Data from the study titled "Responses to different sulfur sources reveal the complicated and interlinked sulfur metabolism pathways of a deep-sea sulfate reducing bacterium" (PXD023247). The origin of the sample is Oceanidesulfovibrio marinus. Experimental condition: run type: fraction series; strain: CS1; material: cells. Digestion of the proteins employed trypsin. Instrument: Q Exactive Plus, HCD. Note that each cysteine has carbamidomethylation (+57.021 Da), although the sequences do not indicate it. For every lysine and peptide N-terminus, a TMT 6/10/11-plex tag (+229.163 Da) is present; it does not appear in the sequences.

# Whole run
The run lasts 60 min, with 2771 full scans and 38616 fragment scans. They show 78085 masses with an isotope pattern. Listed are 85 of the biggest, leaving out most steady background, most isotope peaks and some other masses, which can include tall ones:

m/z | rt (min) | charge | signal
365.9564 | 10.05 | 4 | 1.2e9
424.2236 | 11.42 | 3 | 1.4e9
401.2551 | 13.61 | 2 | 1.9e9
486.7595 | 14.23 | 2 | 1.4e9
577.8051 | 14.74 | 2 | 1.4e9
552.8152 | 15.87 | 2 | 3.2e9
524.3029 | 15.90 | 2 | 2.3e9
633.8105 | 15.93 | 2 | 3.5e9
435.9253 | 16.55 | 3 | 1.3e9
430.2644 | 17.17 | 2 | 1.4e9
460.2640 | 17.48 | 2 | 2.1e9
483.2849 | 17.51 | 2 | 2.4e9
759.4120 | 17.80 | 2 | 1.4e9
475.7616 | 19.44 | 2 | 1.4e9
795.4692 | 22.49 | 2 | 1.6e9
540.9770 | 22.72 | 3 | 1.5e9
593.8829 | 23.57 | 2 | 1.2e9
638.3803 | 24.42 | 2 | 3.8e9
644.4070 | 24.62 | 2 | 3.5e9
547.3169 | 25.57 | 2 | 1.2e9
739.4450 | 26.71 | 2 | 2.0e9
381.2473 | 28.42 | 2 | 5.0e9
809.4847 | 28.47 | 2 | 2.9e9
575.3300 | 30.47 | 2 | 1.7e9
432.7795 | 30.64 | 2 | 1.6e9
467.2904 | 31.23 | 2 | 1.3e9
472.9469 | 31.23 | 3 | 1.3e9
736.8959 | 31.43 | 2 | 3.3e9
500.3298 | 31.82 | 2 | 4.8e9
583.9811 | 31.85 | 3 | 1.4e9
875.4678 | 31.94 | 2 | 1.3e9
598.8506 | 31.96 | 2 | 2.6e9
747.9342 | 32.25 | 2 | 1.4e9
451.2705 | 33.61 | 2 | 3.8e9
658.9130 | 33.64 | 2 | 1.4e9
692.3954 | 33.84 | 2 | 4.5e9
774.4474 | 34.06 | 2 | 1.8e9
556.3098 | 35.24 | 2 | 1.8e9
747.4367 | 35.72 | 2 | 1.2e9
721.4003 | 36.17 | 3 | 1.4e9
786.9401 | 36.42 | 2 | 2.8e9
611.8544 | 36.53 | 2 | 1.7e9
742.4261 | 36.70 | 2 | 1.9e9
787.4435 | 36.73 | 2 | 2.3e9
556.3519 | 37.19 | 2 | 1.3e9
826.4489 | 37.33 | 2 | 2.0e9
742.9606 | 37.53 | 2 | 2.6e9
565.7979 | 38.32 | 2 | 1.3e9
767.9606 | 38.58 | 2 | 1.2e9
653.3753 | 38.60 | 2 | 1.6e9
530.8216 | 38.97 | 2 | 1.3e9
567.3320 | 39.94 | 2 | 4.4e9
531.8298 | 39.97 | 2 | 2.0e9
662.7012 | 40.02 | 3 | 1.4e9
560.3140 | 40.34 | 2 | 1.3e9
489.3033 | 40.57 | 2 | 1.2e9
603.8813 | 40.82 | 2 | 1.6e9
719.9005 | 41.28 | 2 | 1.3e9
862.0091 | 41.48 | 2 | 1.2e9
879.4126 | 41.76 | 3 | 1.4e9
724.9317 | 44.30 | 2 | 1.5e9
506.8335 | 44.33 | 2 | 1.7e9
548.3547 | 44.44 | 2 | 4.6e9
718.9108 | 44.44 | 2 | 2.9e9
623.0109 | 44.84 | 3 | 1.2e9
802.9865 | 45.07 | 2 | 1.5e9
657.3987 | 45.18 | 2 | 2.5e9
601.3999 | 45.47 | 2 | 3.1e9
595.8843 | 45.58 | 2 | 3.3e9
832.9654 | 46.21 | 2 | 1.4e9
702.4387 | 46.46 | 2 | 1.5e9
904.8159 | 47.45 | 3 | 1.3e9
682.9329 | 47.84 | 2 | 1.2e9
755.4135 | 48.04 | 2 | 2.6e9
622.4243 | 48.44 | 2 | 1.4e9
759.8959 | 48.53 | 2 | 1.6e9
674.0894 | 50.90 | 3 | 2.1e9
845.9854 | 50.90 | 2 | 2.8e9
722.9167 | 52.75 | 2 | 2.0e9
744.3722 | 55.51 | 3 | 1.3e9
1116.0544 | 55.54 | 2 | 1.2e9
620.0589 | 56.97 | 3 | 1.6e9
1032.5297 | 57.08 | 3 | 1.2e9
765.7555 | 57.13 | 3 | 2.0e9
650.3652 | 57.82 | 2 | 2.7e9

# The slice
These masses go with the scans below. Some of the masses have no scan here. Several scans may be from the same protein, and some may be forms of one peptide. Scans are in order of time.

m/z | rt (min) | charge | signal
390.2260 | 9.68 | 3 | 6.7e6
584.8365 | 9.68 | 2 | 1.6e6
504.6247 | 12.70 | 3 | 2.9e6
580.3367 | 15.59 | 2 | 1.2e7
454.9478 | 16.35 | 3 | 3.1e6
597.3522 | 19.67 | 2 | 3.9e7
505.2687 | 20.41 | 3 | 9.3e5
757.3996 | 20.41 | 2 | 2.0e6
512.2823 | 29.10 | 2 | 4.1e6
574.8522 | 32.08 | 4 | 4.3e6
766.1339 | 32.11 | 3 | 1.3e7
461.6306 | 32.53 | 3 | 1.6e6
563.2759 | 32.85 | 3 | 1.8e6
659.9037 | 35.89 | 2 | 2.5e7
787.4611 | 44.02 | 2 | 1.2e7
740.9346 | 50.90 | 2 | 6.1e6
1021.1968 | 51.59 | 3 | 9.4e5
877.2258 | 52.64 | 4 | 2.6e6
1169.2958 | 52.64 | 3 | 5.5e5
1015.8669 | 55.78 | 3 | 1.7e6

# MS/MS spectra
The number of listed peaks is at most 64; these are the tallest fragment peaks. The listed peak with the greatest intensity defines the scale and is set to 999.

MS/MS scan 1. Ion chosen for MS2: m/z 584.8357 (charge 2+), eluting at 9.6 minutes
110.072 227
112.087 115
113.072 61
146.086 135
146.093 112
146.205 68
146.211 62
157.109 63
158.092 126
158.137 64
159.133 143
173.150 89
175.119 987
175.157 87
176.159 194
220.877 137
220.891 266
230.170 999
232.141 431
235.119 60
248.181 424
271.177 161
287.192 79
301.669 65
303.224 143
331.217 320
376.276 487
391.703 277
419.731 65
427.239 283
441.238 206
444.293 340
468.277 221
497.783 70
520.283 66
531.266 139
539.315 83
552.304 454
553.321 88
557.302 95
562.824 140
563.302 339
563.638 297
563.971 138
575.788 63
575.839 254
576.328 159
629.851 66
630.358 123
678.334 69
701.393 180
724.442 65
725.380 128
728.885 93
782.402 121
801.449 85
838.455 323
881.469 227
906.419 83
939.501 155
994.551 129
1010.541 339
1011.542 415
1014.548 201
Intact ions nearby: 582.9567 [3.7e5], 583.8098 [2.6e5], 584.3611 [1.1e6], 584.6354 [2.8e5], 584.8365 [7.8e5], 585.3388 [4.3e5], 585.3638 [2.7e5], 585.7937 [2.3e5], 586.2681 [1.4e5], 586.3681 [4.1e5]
Best hit: THAGEGVIR, almost certain, 99%
Fragment assignments: y1 175.119 | y4 444.293 | y6 630.358 | y7 701.393 | y8 838.455 | y8++ 419.731 | b1 331.217 | b2 468.277 | b3 539.315 | b5 725.380 | b6 782.402 | b6++ 391.703 | b7 881.469 | b7++ 441.238 | b8 994.551 | b8++ 497.783 | y1-H2O 157.109 | y1-NH3 158.092 | y2-NH3 271.177 | a1 303.224 | parent-NH3++ 576.328 | immonium H 110.072 | immonium R-NH3 112.087 | tag ion 230.170

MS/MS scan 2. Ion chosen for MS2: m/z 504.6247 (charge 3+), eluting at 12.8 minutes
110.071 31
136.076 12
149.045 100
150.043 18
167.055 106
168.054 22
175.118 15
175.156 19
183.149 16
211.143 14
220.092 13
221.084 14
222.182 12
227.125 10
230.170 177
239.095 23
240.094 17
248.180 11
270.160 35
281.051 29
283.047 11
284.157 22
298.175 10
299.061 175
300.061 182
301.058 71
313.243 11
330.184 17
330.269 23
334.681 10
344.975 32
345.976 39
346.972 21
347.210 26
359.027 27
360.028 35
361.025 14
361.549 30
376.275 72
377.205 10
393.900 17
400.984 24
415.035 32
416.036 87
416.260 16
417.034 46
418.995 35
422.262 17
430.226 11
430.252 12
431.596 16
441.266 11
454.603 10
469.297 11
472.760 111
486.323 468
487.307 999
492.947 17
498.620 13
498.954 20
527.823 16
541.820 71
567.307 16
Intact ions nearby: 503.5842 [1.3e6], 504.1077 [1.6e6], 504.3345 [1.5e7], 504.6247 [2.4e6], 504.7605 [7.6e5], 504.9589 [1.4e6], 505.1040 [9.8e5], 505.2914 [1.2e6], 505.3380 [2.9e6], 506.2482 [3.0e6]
Best hit: EAHTGKPLSN, about even, 45%
Fragment assignments: y2 220.092 | y4 430.226 | b2 430.252 | b3 567.307 | b3++ 284.157 | b4++ 334.681 | b6++ 541.820 | parent-H2O+++ 498.620 | immonium H 110.071 | tag ion 230.170 | parent-H2O+++ isotope 498.954

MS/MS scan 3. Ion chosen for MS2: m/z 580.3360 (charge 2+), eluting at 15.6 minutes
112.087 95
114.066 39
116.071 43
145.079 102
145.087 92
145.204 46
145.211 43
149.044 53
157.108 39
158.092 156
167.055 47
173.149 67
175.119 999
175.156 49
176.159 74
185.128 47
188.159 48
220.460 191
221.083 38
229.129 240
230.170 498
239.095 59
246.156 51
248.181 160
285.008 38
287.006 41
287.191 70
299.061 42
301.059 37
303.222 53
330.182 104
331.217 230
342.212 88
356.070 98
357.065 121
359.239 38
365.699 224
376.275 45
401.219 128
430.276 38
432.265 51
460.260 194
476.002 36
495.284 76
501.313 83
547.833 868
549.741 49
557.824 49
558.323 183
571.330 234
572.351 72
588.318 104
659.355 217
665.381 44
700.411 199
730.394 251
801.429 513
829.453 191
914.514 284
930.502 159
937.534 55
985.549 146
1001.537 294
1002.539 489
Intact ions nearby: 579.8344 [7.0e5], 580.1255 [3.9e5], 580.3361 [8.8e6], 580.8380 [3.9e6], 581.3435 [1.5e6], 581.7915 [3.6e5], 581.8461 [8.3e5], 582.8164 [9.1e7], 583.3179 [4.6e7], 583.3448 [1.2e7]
Best hit: TEQAAALAR, almost certain, 99%
Fragment assignments: y1 175.119 | y2 246.156 | y3 359.239 | y4 430.276 | y5 501.313 | y6 572.351 | y7 700.411 | y8 829.453 | b1 331.217 | b2 460.260 | b3 588.318 | b4 659.355 | b5 730.394 | b6 801.429 | b7 914.514 | b8 985.549 | y1-H2O 157.108 | y1-NH3 158.092 | y2-NH3 229.129 | y3-NH3 342.212 | a1 303.222 | a2 432.265 | parent-H2O++ 571.330 | int. AL 185.128 | immonium R-NH3 112.087 | tag ion 230.170

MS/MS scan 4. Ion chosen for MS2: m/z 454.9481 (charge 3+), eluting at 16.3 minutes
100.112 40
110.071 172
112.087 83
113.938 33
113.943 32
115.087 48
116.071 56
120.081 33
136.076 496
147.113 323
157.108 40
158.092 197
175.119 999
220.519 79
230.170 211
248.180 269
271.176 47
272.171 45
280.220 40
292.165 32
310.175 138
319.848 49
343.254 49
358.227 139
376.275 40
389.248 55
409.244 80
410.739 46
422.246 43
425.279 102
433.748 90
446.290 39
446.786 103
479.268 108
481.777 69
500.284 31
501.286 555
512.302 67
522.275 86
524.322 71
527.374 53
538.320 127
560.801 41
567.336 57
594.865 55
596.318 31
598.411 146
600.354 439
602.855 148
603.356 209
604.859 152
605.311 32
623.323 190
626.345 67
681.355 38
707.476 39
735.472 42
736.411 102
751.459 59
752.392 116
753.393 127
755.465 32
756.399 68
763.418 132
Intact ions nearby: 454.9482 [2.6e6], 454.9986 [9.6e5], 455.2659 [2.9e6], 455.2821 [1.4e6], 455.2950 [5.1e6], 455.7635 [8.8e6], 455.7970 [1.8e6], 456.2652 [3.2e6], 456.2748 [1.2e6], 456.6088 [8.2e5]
Best hit: KQCSIIR, about even, 40%
Fragment assignments: y1 175.119 | b4++ 481.777 | b5++ 538.320 | b6++ 594.865 | y1-H2O 157.108 | y1-NH3 158.092 | y2-NH3 271.176 | immonium R-NH3 112.087 | tag ion 230.170

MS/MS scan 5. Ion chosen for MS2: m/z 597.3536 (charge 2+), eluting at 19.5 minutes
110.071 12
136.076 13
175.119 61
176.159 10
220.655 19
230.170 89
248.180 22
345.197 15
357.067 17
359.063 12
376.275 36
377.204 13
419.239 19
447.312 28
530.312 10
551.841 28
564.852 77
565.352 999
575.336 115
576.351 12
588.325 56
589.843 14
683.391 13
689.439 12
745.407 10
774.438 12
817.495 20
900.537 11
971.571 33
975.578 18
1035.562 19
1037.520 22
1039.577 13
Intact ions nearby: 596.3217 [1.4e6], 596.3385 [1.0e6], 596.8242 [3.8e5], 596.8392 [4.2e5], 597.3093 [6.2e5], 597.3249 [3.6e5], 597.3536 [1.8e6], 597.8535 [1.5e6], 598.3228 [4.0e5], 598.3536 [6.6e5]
Best hit: M[+15.9949]GALEAK, highly likely, 90%
Fragment assignments: y1 376.275 | y2 447.312 | y3 576.351 | y4 689.439 | y6 817.495 | b1 377.204 | b5-CH4SO 683.391 | parent-CH4SO++ 565.352 | tag ion 230.170

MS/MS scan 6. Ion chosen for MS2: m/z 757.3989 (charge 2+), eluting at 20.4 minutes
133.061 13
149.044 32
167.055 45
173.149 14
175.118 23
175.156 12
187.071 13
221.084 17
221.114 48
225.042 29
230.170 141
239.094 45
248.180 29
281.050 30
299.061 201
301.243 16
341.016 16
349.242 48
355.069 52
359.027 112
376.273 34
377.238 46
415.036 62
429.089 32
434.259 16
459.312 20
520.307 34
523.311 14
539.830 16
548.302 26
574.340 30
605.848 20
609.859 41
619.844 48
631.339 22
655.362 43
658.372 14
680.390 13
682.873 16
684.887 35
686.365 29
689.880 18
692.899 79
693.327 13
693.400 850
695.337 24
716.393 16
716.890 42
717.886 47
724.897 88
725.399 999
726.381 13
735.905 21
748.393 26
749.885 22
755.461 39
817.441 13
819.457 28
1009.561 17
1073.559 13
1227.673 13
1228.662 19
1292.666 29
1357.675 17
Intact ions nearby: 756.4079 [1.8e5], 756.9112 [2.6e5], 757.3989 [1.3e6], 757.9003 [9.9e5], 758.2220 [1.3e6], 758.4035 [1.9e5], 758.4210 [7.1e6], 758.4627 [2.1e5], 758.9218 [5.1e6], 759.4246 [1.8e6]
Best hit: FGNM[+15.9949]PAQM[+15.9949]K, highly likely, 90%
Fragment assignments: y1 376.273 | y2 523.311 | y5 819.457 | b1 377.238 | b2 434.259 | b3 548.302 | b4 695.337 | y2-CH4SO 459.312 | y5-CH4SO 755.461 | y8-CH4SO 1073.559 | b4-CH4SO 631.339 | a1 349.242 | a3 520.307 | parent-CH4SO++ 725.399 | parent-H2O++ 748.393 | tag ion 230.170

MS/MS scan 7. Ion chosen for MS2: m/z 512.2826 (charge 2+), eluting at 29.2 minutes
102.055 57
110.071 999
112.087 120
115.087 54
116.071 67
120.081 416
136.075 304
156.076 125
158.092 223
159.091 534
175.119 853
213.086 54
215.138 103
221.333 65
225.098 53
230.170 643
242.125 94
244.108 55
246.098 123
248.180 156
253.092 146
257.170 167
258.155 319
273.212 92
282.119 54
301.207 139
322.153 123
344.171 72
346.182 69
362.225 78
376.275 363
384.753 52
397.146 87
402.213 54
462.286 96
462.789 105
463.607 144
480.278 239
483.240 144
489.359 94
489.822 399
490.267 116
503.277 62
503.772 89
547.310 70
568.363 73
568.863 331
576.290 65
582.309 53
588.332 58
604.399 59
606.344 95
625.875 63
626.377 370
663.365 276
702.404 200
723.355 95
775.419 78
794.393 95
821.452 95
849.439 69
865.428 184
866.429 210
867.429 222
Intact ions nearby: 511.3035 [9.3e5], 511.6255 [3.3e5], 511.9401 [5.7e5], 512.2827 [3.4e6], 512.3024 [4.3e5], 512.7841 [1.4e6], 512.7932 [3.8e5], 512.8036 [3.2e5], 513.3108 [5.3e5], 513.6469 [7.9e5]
Best hit: AFGTGWR, highly likely, 95%
Fragment assignments: y1 175.119 | y5 576.290 | y6 723.355 | b1 301.207 | b4 606.344 | b5 663.365 | b6 849.439 | y1-NH3 158.092 | y2-NH3 344.171 | b4-H2O 588.332 | a1 273.212 | a6 821.452 | parent-H2O++ 503.277 | parent-NH3++ 503.772 | immonium R-NH3 112.087 | immonium F 120.081 | immonium W 159.091 | tag ion 230.170

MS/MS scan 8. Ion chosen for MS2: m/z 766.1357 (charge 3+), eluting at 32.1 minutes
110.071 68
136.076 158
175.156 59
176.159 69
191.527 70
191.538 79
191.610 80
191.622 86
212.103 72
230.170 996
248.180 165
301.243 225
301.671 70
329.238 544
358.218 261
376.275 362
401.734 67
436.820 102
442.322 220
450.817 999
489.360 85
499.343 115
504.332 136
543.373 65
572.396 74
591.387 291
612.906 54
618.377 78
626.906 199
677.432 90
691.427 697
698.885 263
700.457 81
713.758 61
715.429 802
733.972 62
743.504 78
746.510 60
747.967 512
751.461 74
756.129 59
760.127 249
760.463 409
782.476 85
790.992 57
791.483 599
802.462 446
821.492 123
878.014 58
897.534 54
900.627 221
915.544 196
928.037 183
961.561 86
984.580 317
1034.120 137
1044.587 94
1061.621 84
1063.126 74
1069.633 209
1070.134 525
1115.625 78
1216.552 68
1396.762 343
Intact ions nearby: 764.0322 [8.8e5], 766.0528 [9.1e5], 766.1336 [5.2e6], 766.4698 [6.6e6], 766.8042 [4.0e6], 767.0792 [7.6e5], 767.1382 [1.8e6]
Best hit: VITKPPSAELSPNQK, almost certain, 99%
Fragment assignments: y1 376.275 | y2 504.332 | y3 618.377 | y4 715.429 | y4++ 358.218 | y5 802.462 | y5++ 401.734 | y6 915.544 | y7 1044.587 | y8 1115.625 | y11 1396.762 | y11++ 698.885 | y13++ 928.037 | y14++ 984.580 | b1 329.238 | b2 442.322 | b3 543.373 | b4 900.627 | b4++ 450.817 | b5++ 499.343 | b7++ 591.387 | b8++ 626.906 | b9++ 691.427 | b10++ 747.967 | b11++ 791.483 | y6-H2O 897.534 | b11-H2O++ 782.476 | a1 301.243 | parent-H2O+++ 760.127 | parent-NH3+++ 760.463 | int. PN 212.103 | int. ITK 572.396 | tag ion 230.170

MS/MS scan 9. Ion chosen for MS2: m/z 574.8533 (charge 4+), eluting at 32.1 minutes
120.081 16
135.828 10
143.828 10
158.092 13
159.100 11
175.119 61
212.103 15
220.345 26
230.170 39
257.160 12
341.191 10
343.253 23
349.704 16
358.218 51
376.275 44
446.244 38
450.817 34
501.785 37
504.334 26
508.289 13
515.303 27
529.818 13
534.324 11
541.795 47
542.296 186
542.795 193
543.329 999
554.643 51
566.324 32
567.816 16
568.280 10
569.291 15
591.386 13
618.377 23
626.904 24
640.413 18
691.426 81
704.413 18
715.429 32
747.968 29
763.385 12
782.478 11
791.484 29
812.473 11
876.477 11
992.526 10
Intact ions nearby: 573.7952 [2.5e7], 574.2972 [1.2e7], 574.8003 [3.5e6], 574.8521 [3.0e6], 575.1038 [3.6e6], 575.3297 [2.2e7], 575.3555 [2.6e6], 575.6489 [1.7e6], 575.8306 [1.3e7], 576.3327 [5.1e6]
Same neutral mass as scan 8, in a different charge state and at about the same time. The peaks in common include scan 8's b9++, b10++, b11++, y1, y2, y3, y4 and y4++.
Best hit: VITKPPSAELSPNQK, almost certain, 99%
Fragment assignments: y1 376.275 | y2 504.334 | y3 618.377 | y4 715.429 | y4++ 358.218 | b4++ 450.817 | b7++ 591.386 | b8++ 626.904 | b9++ 691.426 | b10++ 747.968 | b11++ 791.484 | y4-NH3++ 349.704 | b11-H2O++ 782.478 | tag ion 230.170

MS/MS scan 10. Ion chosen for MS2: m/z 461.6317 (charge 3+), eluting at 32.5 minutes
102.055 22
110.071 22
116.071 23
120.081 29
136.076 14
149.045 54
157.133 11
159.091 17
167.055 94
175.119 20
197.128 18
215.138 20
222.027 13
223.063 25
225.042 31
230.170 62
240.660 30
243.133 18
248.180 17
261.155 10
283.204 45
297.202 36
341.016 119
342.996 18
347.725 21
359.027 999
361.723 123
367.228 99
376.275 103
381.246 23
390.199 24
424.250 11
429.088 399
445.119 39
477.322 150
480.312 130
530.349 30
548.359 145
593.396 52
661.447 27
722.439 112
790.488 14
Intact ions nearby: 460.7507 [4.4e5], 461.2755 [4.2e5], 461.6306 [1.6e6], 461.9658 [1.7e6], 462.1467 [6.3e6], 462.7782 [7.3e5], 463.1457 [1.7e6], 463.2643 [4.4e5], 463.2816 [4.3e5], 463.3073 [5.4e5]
Best hit: HLLEIATK, almost certain, 99%
Fragment assignments: y1 376.275 | y2 477.322 | y3 548.359 | y4 661.447 | y5 790.488 | b1 367.228 | b2 480.312 | b2++ 240.660 | b3 593.396 | b3++ 297.202 | b4 722.439 | b4++ 361.723 | y3-H2O 530.349 | immonium E 102.055 | immonium H 110.071 | tag ion 230.170

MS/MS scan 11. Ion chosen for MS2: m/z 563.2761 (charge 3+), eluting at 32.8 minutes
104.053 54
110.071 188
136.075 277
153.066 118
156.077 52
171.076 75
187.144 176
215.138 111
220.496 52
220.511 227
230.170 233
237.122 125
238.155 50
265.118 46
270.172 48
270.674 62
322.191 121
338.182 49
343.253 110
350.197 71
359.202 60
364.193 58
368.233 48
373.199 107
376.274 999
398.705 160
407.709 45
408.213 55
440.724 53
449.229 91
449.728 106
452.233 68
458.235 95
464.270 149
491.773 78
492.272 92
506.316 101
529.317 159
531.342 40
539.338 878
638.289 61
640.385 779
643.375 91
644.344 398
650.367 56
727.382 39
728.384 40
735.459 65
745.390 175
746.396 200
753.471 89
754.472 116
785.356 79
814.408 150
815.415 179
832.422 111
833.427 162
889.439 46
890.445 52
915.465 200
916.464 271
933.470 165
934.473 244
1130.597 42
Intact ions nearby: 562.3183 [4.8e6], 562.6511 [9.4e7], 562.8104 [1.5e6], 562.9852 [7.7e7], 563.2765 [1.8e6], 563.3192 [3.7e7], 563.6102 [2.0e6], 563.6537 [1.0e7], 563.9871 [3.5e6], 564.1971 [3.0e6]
Best hit: YLHMEFGGGEYR, highly likely, 90%
Fragment assignments: y2 338.182 | y6 638.289 | y7 785.356 | b2 506.316 | b3 643.375 | b3++ 322.191 | b5++ 452.233 | immonium M 104.053 | immonium H 110.071 | immonium Y 136.075 | tag ion 230.170

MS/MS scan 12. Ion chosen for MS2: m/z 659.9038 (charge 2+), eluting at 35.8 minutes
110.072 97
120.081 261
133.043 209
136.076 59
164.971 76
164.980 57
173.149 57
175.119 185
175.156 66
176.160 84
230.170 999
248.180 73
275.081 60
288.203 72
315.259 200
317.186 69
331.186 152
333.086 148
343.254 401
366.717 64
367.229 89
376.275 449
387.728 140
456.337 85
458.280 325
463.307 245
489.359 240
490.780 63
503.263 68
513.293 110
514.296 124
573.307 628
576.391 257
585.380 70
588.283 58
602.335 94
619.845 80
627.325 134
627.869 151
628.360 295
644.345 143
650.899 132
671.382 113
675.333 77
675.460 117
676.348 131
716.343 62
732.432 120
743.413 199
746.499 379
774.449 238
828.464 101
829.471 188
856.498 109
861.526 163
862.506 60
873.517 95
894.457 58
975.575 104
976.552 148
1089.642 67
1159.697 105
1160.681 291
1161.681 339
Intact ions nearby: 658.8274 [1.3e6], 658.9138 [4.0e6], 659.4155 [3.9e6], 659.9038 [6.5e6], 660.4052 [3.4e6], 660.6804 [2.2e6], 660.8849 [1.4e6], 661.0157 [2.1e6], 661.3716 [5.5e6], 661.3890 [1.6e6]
Best hit: LDDAVLSK, almost certain, 99%
Fragment assignments: y1 376.275 | y2 463.307 | y3 576.391 | y4 675.460 | y5 746.499 | y6 861.526 | y7 976.552 | b1 343.254 | b2 458.280 | b3 573.307 | b4 644.345 | b5 743.413 | b6 856.498 | a1 315.259 | parent-H2O++ 650.899 | tag ion 230.170

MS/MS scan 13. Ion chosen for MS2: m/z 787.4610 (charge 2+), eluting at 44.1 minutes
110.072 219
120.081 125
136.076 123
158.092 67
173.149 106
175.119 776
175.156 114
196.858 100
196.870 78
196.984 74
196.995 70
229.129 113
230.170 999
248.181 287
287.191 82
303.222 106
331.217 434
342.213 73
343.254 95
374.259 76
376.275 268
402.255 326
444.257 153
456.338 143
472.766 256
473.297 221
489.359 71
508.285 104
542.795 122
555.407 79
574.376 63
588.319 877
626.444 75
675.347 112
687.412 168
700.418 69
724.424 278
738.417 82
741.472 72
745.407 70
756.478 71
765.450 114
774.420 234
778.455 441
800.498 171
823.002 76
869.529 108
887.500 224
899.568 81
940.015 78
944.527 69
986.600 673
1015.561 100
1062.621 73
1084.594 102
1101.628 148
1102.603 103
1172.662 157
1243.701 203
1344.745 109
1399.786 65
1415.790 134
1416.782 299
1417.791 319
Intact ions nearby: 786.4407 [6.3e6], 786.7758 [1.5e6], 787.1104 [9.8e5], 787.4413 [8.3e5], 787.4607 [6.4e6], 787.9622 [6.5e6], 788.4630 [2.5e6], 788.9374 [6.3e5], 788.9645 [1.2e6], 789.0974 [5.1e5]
Best hit: TAADSVLGASLLAR, almost certain, 99%
Fragment assignments: y1 175.119 | y7 687.412 | y8 800.498 | y9 899.568 | y10 986.600 | y11 1101.628 | y12 1172.662 | y13 1243.701 | b1 331.217 | b2 402.255 | b3 473.297 | b4 588.319 | b5 675.347 | b6 774.420 | b7 887.500 | b8 944.527 | b9 1015.561 | b10 1102.603 | b13 1399.786 | y1-NH3 158.092 | y2-NH3 229.129 | y3-NH3 342.213 | a1 303.222 | a2 374.259 | parent-H2O++ 778.455 | tag ion 230.170

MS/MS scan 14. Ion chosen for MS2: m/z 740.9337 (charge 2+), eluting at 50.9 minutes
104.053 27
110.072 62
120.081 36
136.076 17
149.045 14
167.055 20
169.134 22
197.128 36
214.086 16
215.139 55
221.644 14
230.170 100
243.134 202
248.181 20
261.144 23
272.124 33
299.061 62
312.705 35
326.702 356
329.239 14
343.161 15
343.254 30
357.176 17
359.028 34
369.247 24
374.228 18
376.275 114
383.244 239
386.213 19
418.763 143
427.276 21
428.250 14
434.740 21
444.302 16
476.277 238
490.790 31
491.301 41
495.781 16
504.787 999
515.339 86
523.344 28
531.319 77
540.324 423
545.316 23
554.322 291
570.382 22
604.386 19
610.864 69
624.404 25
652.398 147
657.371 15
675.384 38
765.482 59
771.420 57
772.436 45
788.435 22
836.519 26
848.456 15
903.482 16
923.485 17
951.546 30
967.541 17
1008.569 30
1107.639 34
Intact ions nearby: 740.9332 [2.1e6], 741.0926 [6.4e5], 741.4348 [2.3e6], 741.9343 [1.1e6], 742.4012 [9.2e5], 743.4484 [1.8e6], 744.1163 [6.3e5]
Best hit: ITAHLADGVLEL, almost certain, 99%
Fragment assignments: y2 261.144 | y3 374.228 | b1 343.254 | b2 444.302 | b3 515.339 | b4 652.398 | b5 765.482 | b6 836.519 | b6++ 418.763 | b7 951.546 | b7++ 476.277 | b8 1008.569 | b8++ 504.787 | b9 1107.639 | b9++ 554.322 | b10++ 610.864 | b11++ 675.384 | y2-H2O 243.134 | b8-H2O++ 495.781 | b9-H2O++ 545.316 | a4 624.404 | int. DGV 272.124 | int. ADGV 343.161 | int. LADG 357.176 | immonium H 110.072 | tag ion 230.170

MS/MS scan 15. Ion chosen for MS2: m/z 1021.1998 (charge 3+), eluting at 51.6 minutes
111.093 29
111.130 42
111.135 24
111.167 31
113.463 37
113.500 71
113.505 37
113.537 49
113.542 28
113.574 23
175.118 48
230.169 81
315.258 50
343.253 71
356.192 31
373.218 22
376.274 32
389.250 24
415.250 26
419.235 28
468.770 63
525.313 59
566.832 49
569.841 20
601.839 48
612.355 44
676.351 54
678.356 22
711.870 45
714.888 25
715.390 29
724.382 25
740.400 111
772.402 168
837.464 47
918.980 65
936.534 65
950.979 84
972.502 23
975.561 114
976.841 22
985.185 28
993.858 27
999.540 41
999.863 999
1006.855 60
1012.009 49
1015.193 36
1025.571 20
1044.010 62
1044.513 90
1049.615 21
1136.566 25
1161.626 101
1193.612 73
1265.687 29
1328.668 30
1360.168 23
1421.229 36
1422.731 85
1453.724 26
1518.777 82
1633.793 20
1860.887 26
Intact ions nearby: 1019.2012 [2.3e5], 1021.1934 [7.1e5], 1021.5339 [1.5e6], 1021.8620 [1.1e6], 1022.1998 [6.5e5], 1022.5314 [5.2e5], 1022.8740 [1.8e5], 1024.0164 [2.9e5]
Best hit: LM[+15.9949]ADVVTARPEDLEDADAIIFGTPTR, highly likely, 90%
Fragment assignments: y1 175.118 | y3 373.218 | y6 678.356 | y9 975.561 | y11 1161.626 | y14 1518.777 | y15 1633.793 | y22++ 1193.612 | y25++ 1360.168 | b1 343.253 | b4 676.351 | b9++ 601.839 | b11++ 714.888 | b12++ 772.402 | b15++ 950.979 | b17++ 1044.010 | y3-NH3 356.192 | b4-CH4SO 612.355 | a1 315.258 | parent-CH4SO+++ 999.863 | parent-H2O+++ 1015.193 | tag ion 230.169 | b11++ isotope 715.390 | b17++ isotope 1044.513
Apparently also in the isolation window: ANPPDIVITDIIM[+15.9949]PGQDGVETIHTIR (3+, m/z 1020.89): y3 389.250 | b2 415.250 | b5 724.382 | b6 837.464 | b7 936.534 | y9 1025.571 | b8 1049.615 | b10 1265.687 | y13 1422.731

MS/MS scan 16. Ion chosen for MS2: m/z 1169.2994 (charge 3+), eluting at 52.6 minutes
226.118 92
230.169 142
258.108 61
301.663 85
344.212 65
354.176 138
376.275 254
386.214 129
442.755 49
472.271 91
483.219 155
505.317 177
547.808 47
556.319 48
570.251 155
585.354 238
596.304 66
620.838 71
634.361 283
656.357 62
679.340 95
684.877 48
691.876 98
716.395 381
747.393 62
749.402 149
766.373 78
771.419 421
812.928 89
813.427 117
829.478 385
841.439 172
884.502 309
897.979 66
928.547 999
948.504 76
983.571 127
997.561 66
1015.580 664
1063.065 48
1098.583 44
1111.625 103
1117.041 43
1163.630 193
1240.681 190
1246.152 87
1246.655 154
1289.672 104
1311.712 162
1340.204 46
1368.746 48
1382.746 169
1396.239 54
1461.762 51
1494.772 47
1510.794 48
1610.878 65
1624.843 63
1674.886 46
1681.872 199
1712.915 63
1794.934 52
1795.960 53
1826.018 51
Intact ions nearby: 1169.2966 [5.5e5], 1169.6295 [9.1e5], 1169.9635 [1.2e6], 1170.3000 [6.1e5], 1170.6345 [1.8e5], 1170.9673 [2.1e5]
Best hit: NQLMLVSPQQELTLGNQAAEQVLHEEK, almost certain, 99%
Fragment assignments: y1 376.275 | y2 505.317 | y3 634.361 | y4 771.419 | y4++ 386.214 | y5 884.502 | y5++ 442.755 | y6 983.571 | y7 1111.625 | y7++ 556.319 | y8++ 620.838 | y9 1311.712 | y9++ 656.357 | y10 1382.746 | y10++ 691.876 | y11 1510.794 | y12 1624.843 | y12++ 812.928 | y13 1681.872 | y13++ 841.439 | y14++ 897.979 | y15++ 948.504 | y20++ 1246.152 | y21++ 1289.672 | b1 344.212 | b2 472.271 | b3 585.354 | b4 716.395 | b5 829.478 | b6 928.547 | b7 1015.580 | b9 1240.681 | b10 1368.746 | b12 1610.878 | y7-NH3++ 547.808 | y11-NH3++ 747.393 | b7-H2O 997.561 | int. PQ 226.118 | int. QE 258.108 | int. PQQ 354.176 | int. PQQE 483.219 | int. PQQEL 596.304 | tag ion 230.169 | y12++ isotope 813.427 | y20++ isotope 1246.655

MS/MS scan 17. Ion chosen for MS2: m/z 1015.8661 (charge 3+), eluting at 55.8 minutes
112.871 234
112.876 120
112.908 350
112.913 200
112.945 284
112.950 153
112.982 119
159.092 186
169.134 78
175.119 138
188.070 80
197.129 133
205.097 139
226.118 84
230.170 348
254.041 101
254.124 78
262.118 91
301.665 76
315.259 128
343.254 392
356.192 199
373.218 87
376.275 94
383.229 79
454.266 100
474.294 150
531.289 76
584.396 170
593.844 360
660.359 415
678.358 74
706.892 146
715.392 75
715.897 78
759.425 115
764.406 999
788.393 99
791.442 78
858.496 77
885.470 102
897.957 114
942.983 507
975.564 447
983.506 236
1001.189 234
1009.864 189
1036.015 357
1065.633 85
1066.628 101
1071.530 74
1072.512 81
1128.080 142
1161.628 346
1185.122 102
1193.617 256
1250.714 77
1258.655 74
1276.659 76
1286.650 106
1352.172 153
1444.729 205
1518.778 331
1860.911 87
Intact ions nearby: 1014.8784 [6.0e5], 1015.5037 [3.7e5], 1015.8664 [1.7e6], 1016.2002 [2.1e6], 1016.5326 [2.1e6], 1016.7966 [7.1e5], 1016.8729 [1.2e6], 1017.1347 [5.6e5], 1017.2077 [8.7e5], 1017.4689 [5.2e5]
Against scan 15, this peptide measures about 16.00 Da lighter. Recurring here: that scan's b1, y1, y3, y6, y9, y11, y14 and y22++. Moved by the same mass, divided by the ion's charge: scan 15's b4 to 660.359, b9++ to 593.844, b11++ to 706.892, b12++ to 764.406, b15++ to 942.983.
Best hit: LMADVVTARPEDLEDADAIIFGTPTR, almost certain, 99%
Fragment assignments: y1 175.119 | y3 373.218 | y5 531.289 | y6 678.358 | y7 791.442 | y9 975.564 | y11 1161.628 | y12 1276.659 | y14 1518.778 | y22++ 1193.617 | y25++ 1352.172 | b1 343.254 | b2 474.294 | b4 660.359 | b5 759.425 | b6 858.496 | b9++ 593.844 | b11++ 706.892 | b12++ 764.406 | b14++ 885.470 | b15++ 942.983 | b17++ 1036.015 | b18++ 1071.530 | b19++ 1128.080 | y3-NH3 356.192 | a1 315.259 | parent-H2O+++ 1009.864 | int. FG 205.097 | tag ion 230.170

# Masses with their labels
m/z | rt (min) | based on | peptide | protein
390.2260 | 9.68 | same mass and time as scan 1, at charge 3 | THAGEGVIR | Sigma-54-dependent Fis family transcriptional regulator (A0A6P1ZEE8)
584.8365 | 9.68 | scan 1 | THAGEGVIR | Sigma-54-dependent Fis family transcriptional regulator (A0A6P1ZEE8)
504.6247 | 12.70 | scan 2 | EAHTGKPLSN (only a guess) | nadE, if the peptide is right
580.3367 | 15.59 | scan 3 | TEQAAALAR | Ornithine cyclodeaminase (A0ABX6NFQ2)
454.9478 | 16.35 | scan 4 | KQCSIIR (only a guess) | Sigma-54-dependent Fis family transcriptional regulator (A0A6P1ZEE8), if the peptide is right
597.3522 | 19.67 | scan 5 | M[+15.9949]GALEAK | wrbA
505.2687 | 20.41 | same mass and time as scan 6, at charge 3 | FGNM[+15.9949]PAQM[+15.9949]K | wrbA
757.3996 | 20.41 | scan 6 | FGNM[+15.9949]PAQM[+15.9949]K | wrbA
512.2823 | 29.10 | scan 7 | AFGTGWR | nadE
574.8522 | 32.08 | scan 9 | VITKPPSAELSPNQK | nadE
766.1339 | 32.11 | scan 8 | VITKPPSAELSPNQK | nadE
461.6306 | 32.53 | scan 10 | HLLEIATK | wrbA
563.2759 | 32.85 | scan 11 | YLHMEFGGGEYR | Hsp20/alpha crystallin family protein (A0A6P1ZF78)
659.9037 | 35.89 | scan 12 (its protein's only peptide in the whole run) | LDDAVLSK | C-terminal binding protein (A0A6P1ZD28) (rests on one peptide)
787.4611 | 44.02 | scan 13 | TAADSVLGASLLAR | Ornithine cyclodeaminase (A0ABX6NFQ2)
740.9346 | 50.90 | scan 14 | ITAHLADGVLEL | Hsp20/alpha crystallin family protein (A0A6P1ZF78)
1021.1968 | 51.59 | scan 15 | LM[+15.9949]ADVVTARPEDLEDADAIIFGTPTR | wrbA
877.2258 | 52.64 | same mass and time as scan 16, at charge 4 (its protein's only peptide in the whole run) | NQLMLVSPQQELTLGNQAAEQVLHEEK | M48 family peptidase (A0A6P1ZG55) (rests on one peptide)
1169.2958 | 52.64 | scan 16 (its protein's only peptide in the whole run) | NQLMLVSPQQELTLGNQAAEQVLHEEK | M48 family peptidase (A0A6P1ZG55) (rests on one peptide)
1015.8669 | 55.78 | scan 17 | LMADVVTARPEDLEDADAIIFGTPTR | wrbA

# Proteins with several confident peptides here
- Scans 3 and 13: 2 peptides of Ornithine cyclodeaminase (E8L03_11110, A0ABX6NFQ2). These scans cover residues 106-119 and 158-166 of its 312 residues.
- Scans 5, 6, 10, 15 and 17: 4 peptides of NAD(P)H:quinone oxidoreductase (wrbA, A0ABX6NCL7). These scans cover residues 50-56, 58-92 and 193-200 of its 203 residues.
- Scans 7, 8 and 9: 2 peptides of Glutamine-dependent NAD(+) synthetase (nadE, A0A6P1ZIT3). These scans cover residues 455-469 and 538-544 of its 551 residues. Scan 2 may belong here too.
- Scans 11 and 14: 2 peptides of Hsp20/alpha crystallin family protein (DQK91_13535, A0A6P1ZF78). These scans cover residues 74-85 and 99-110 of its 129 residues.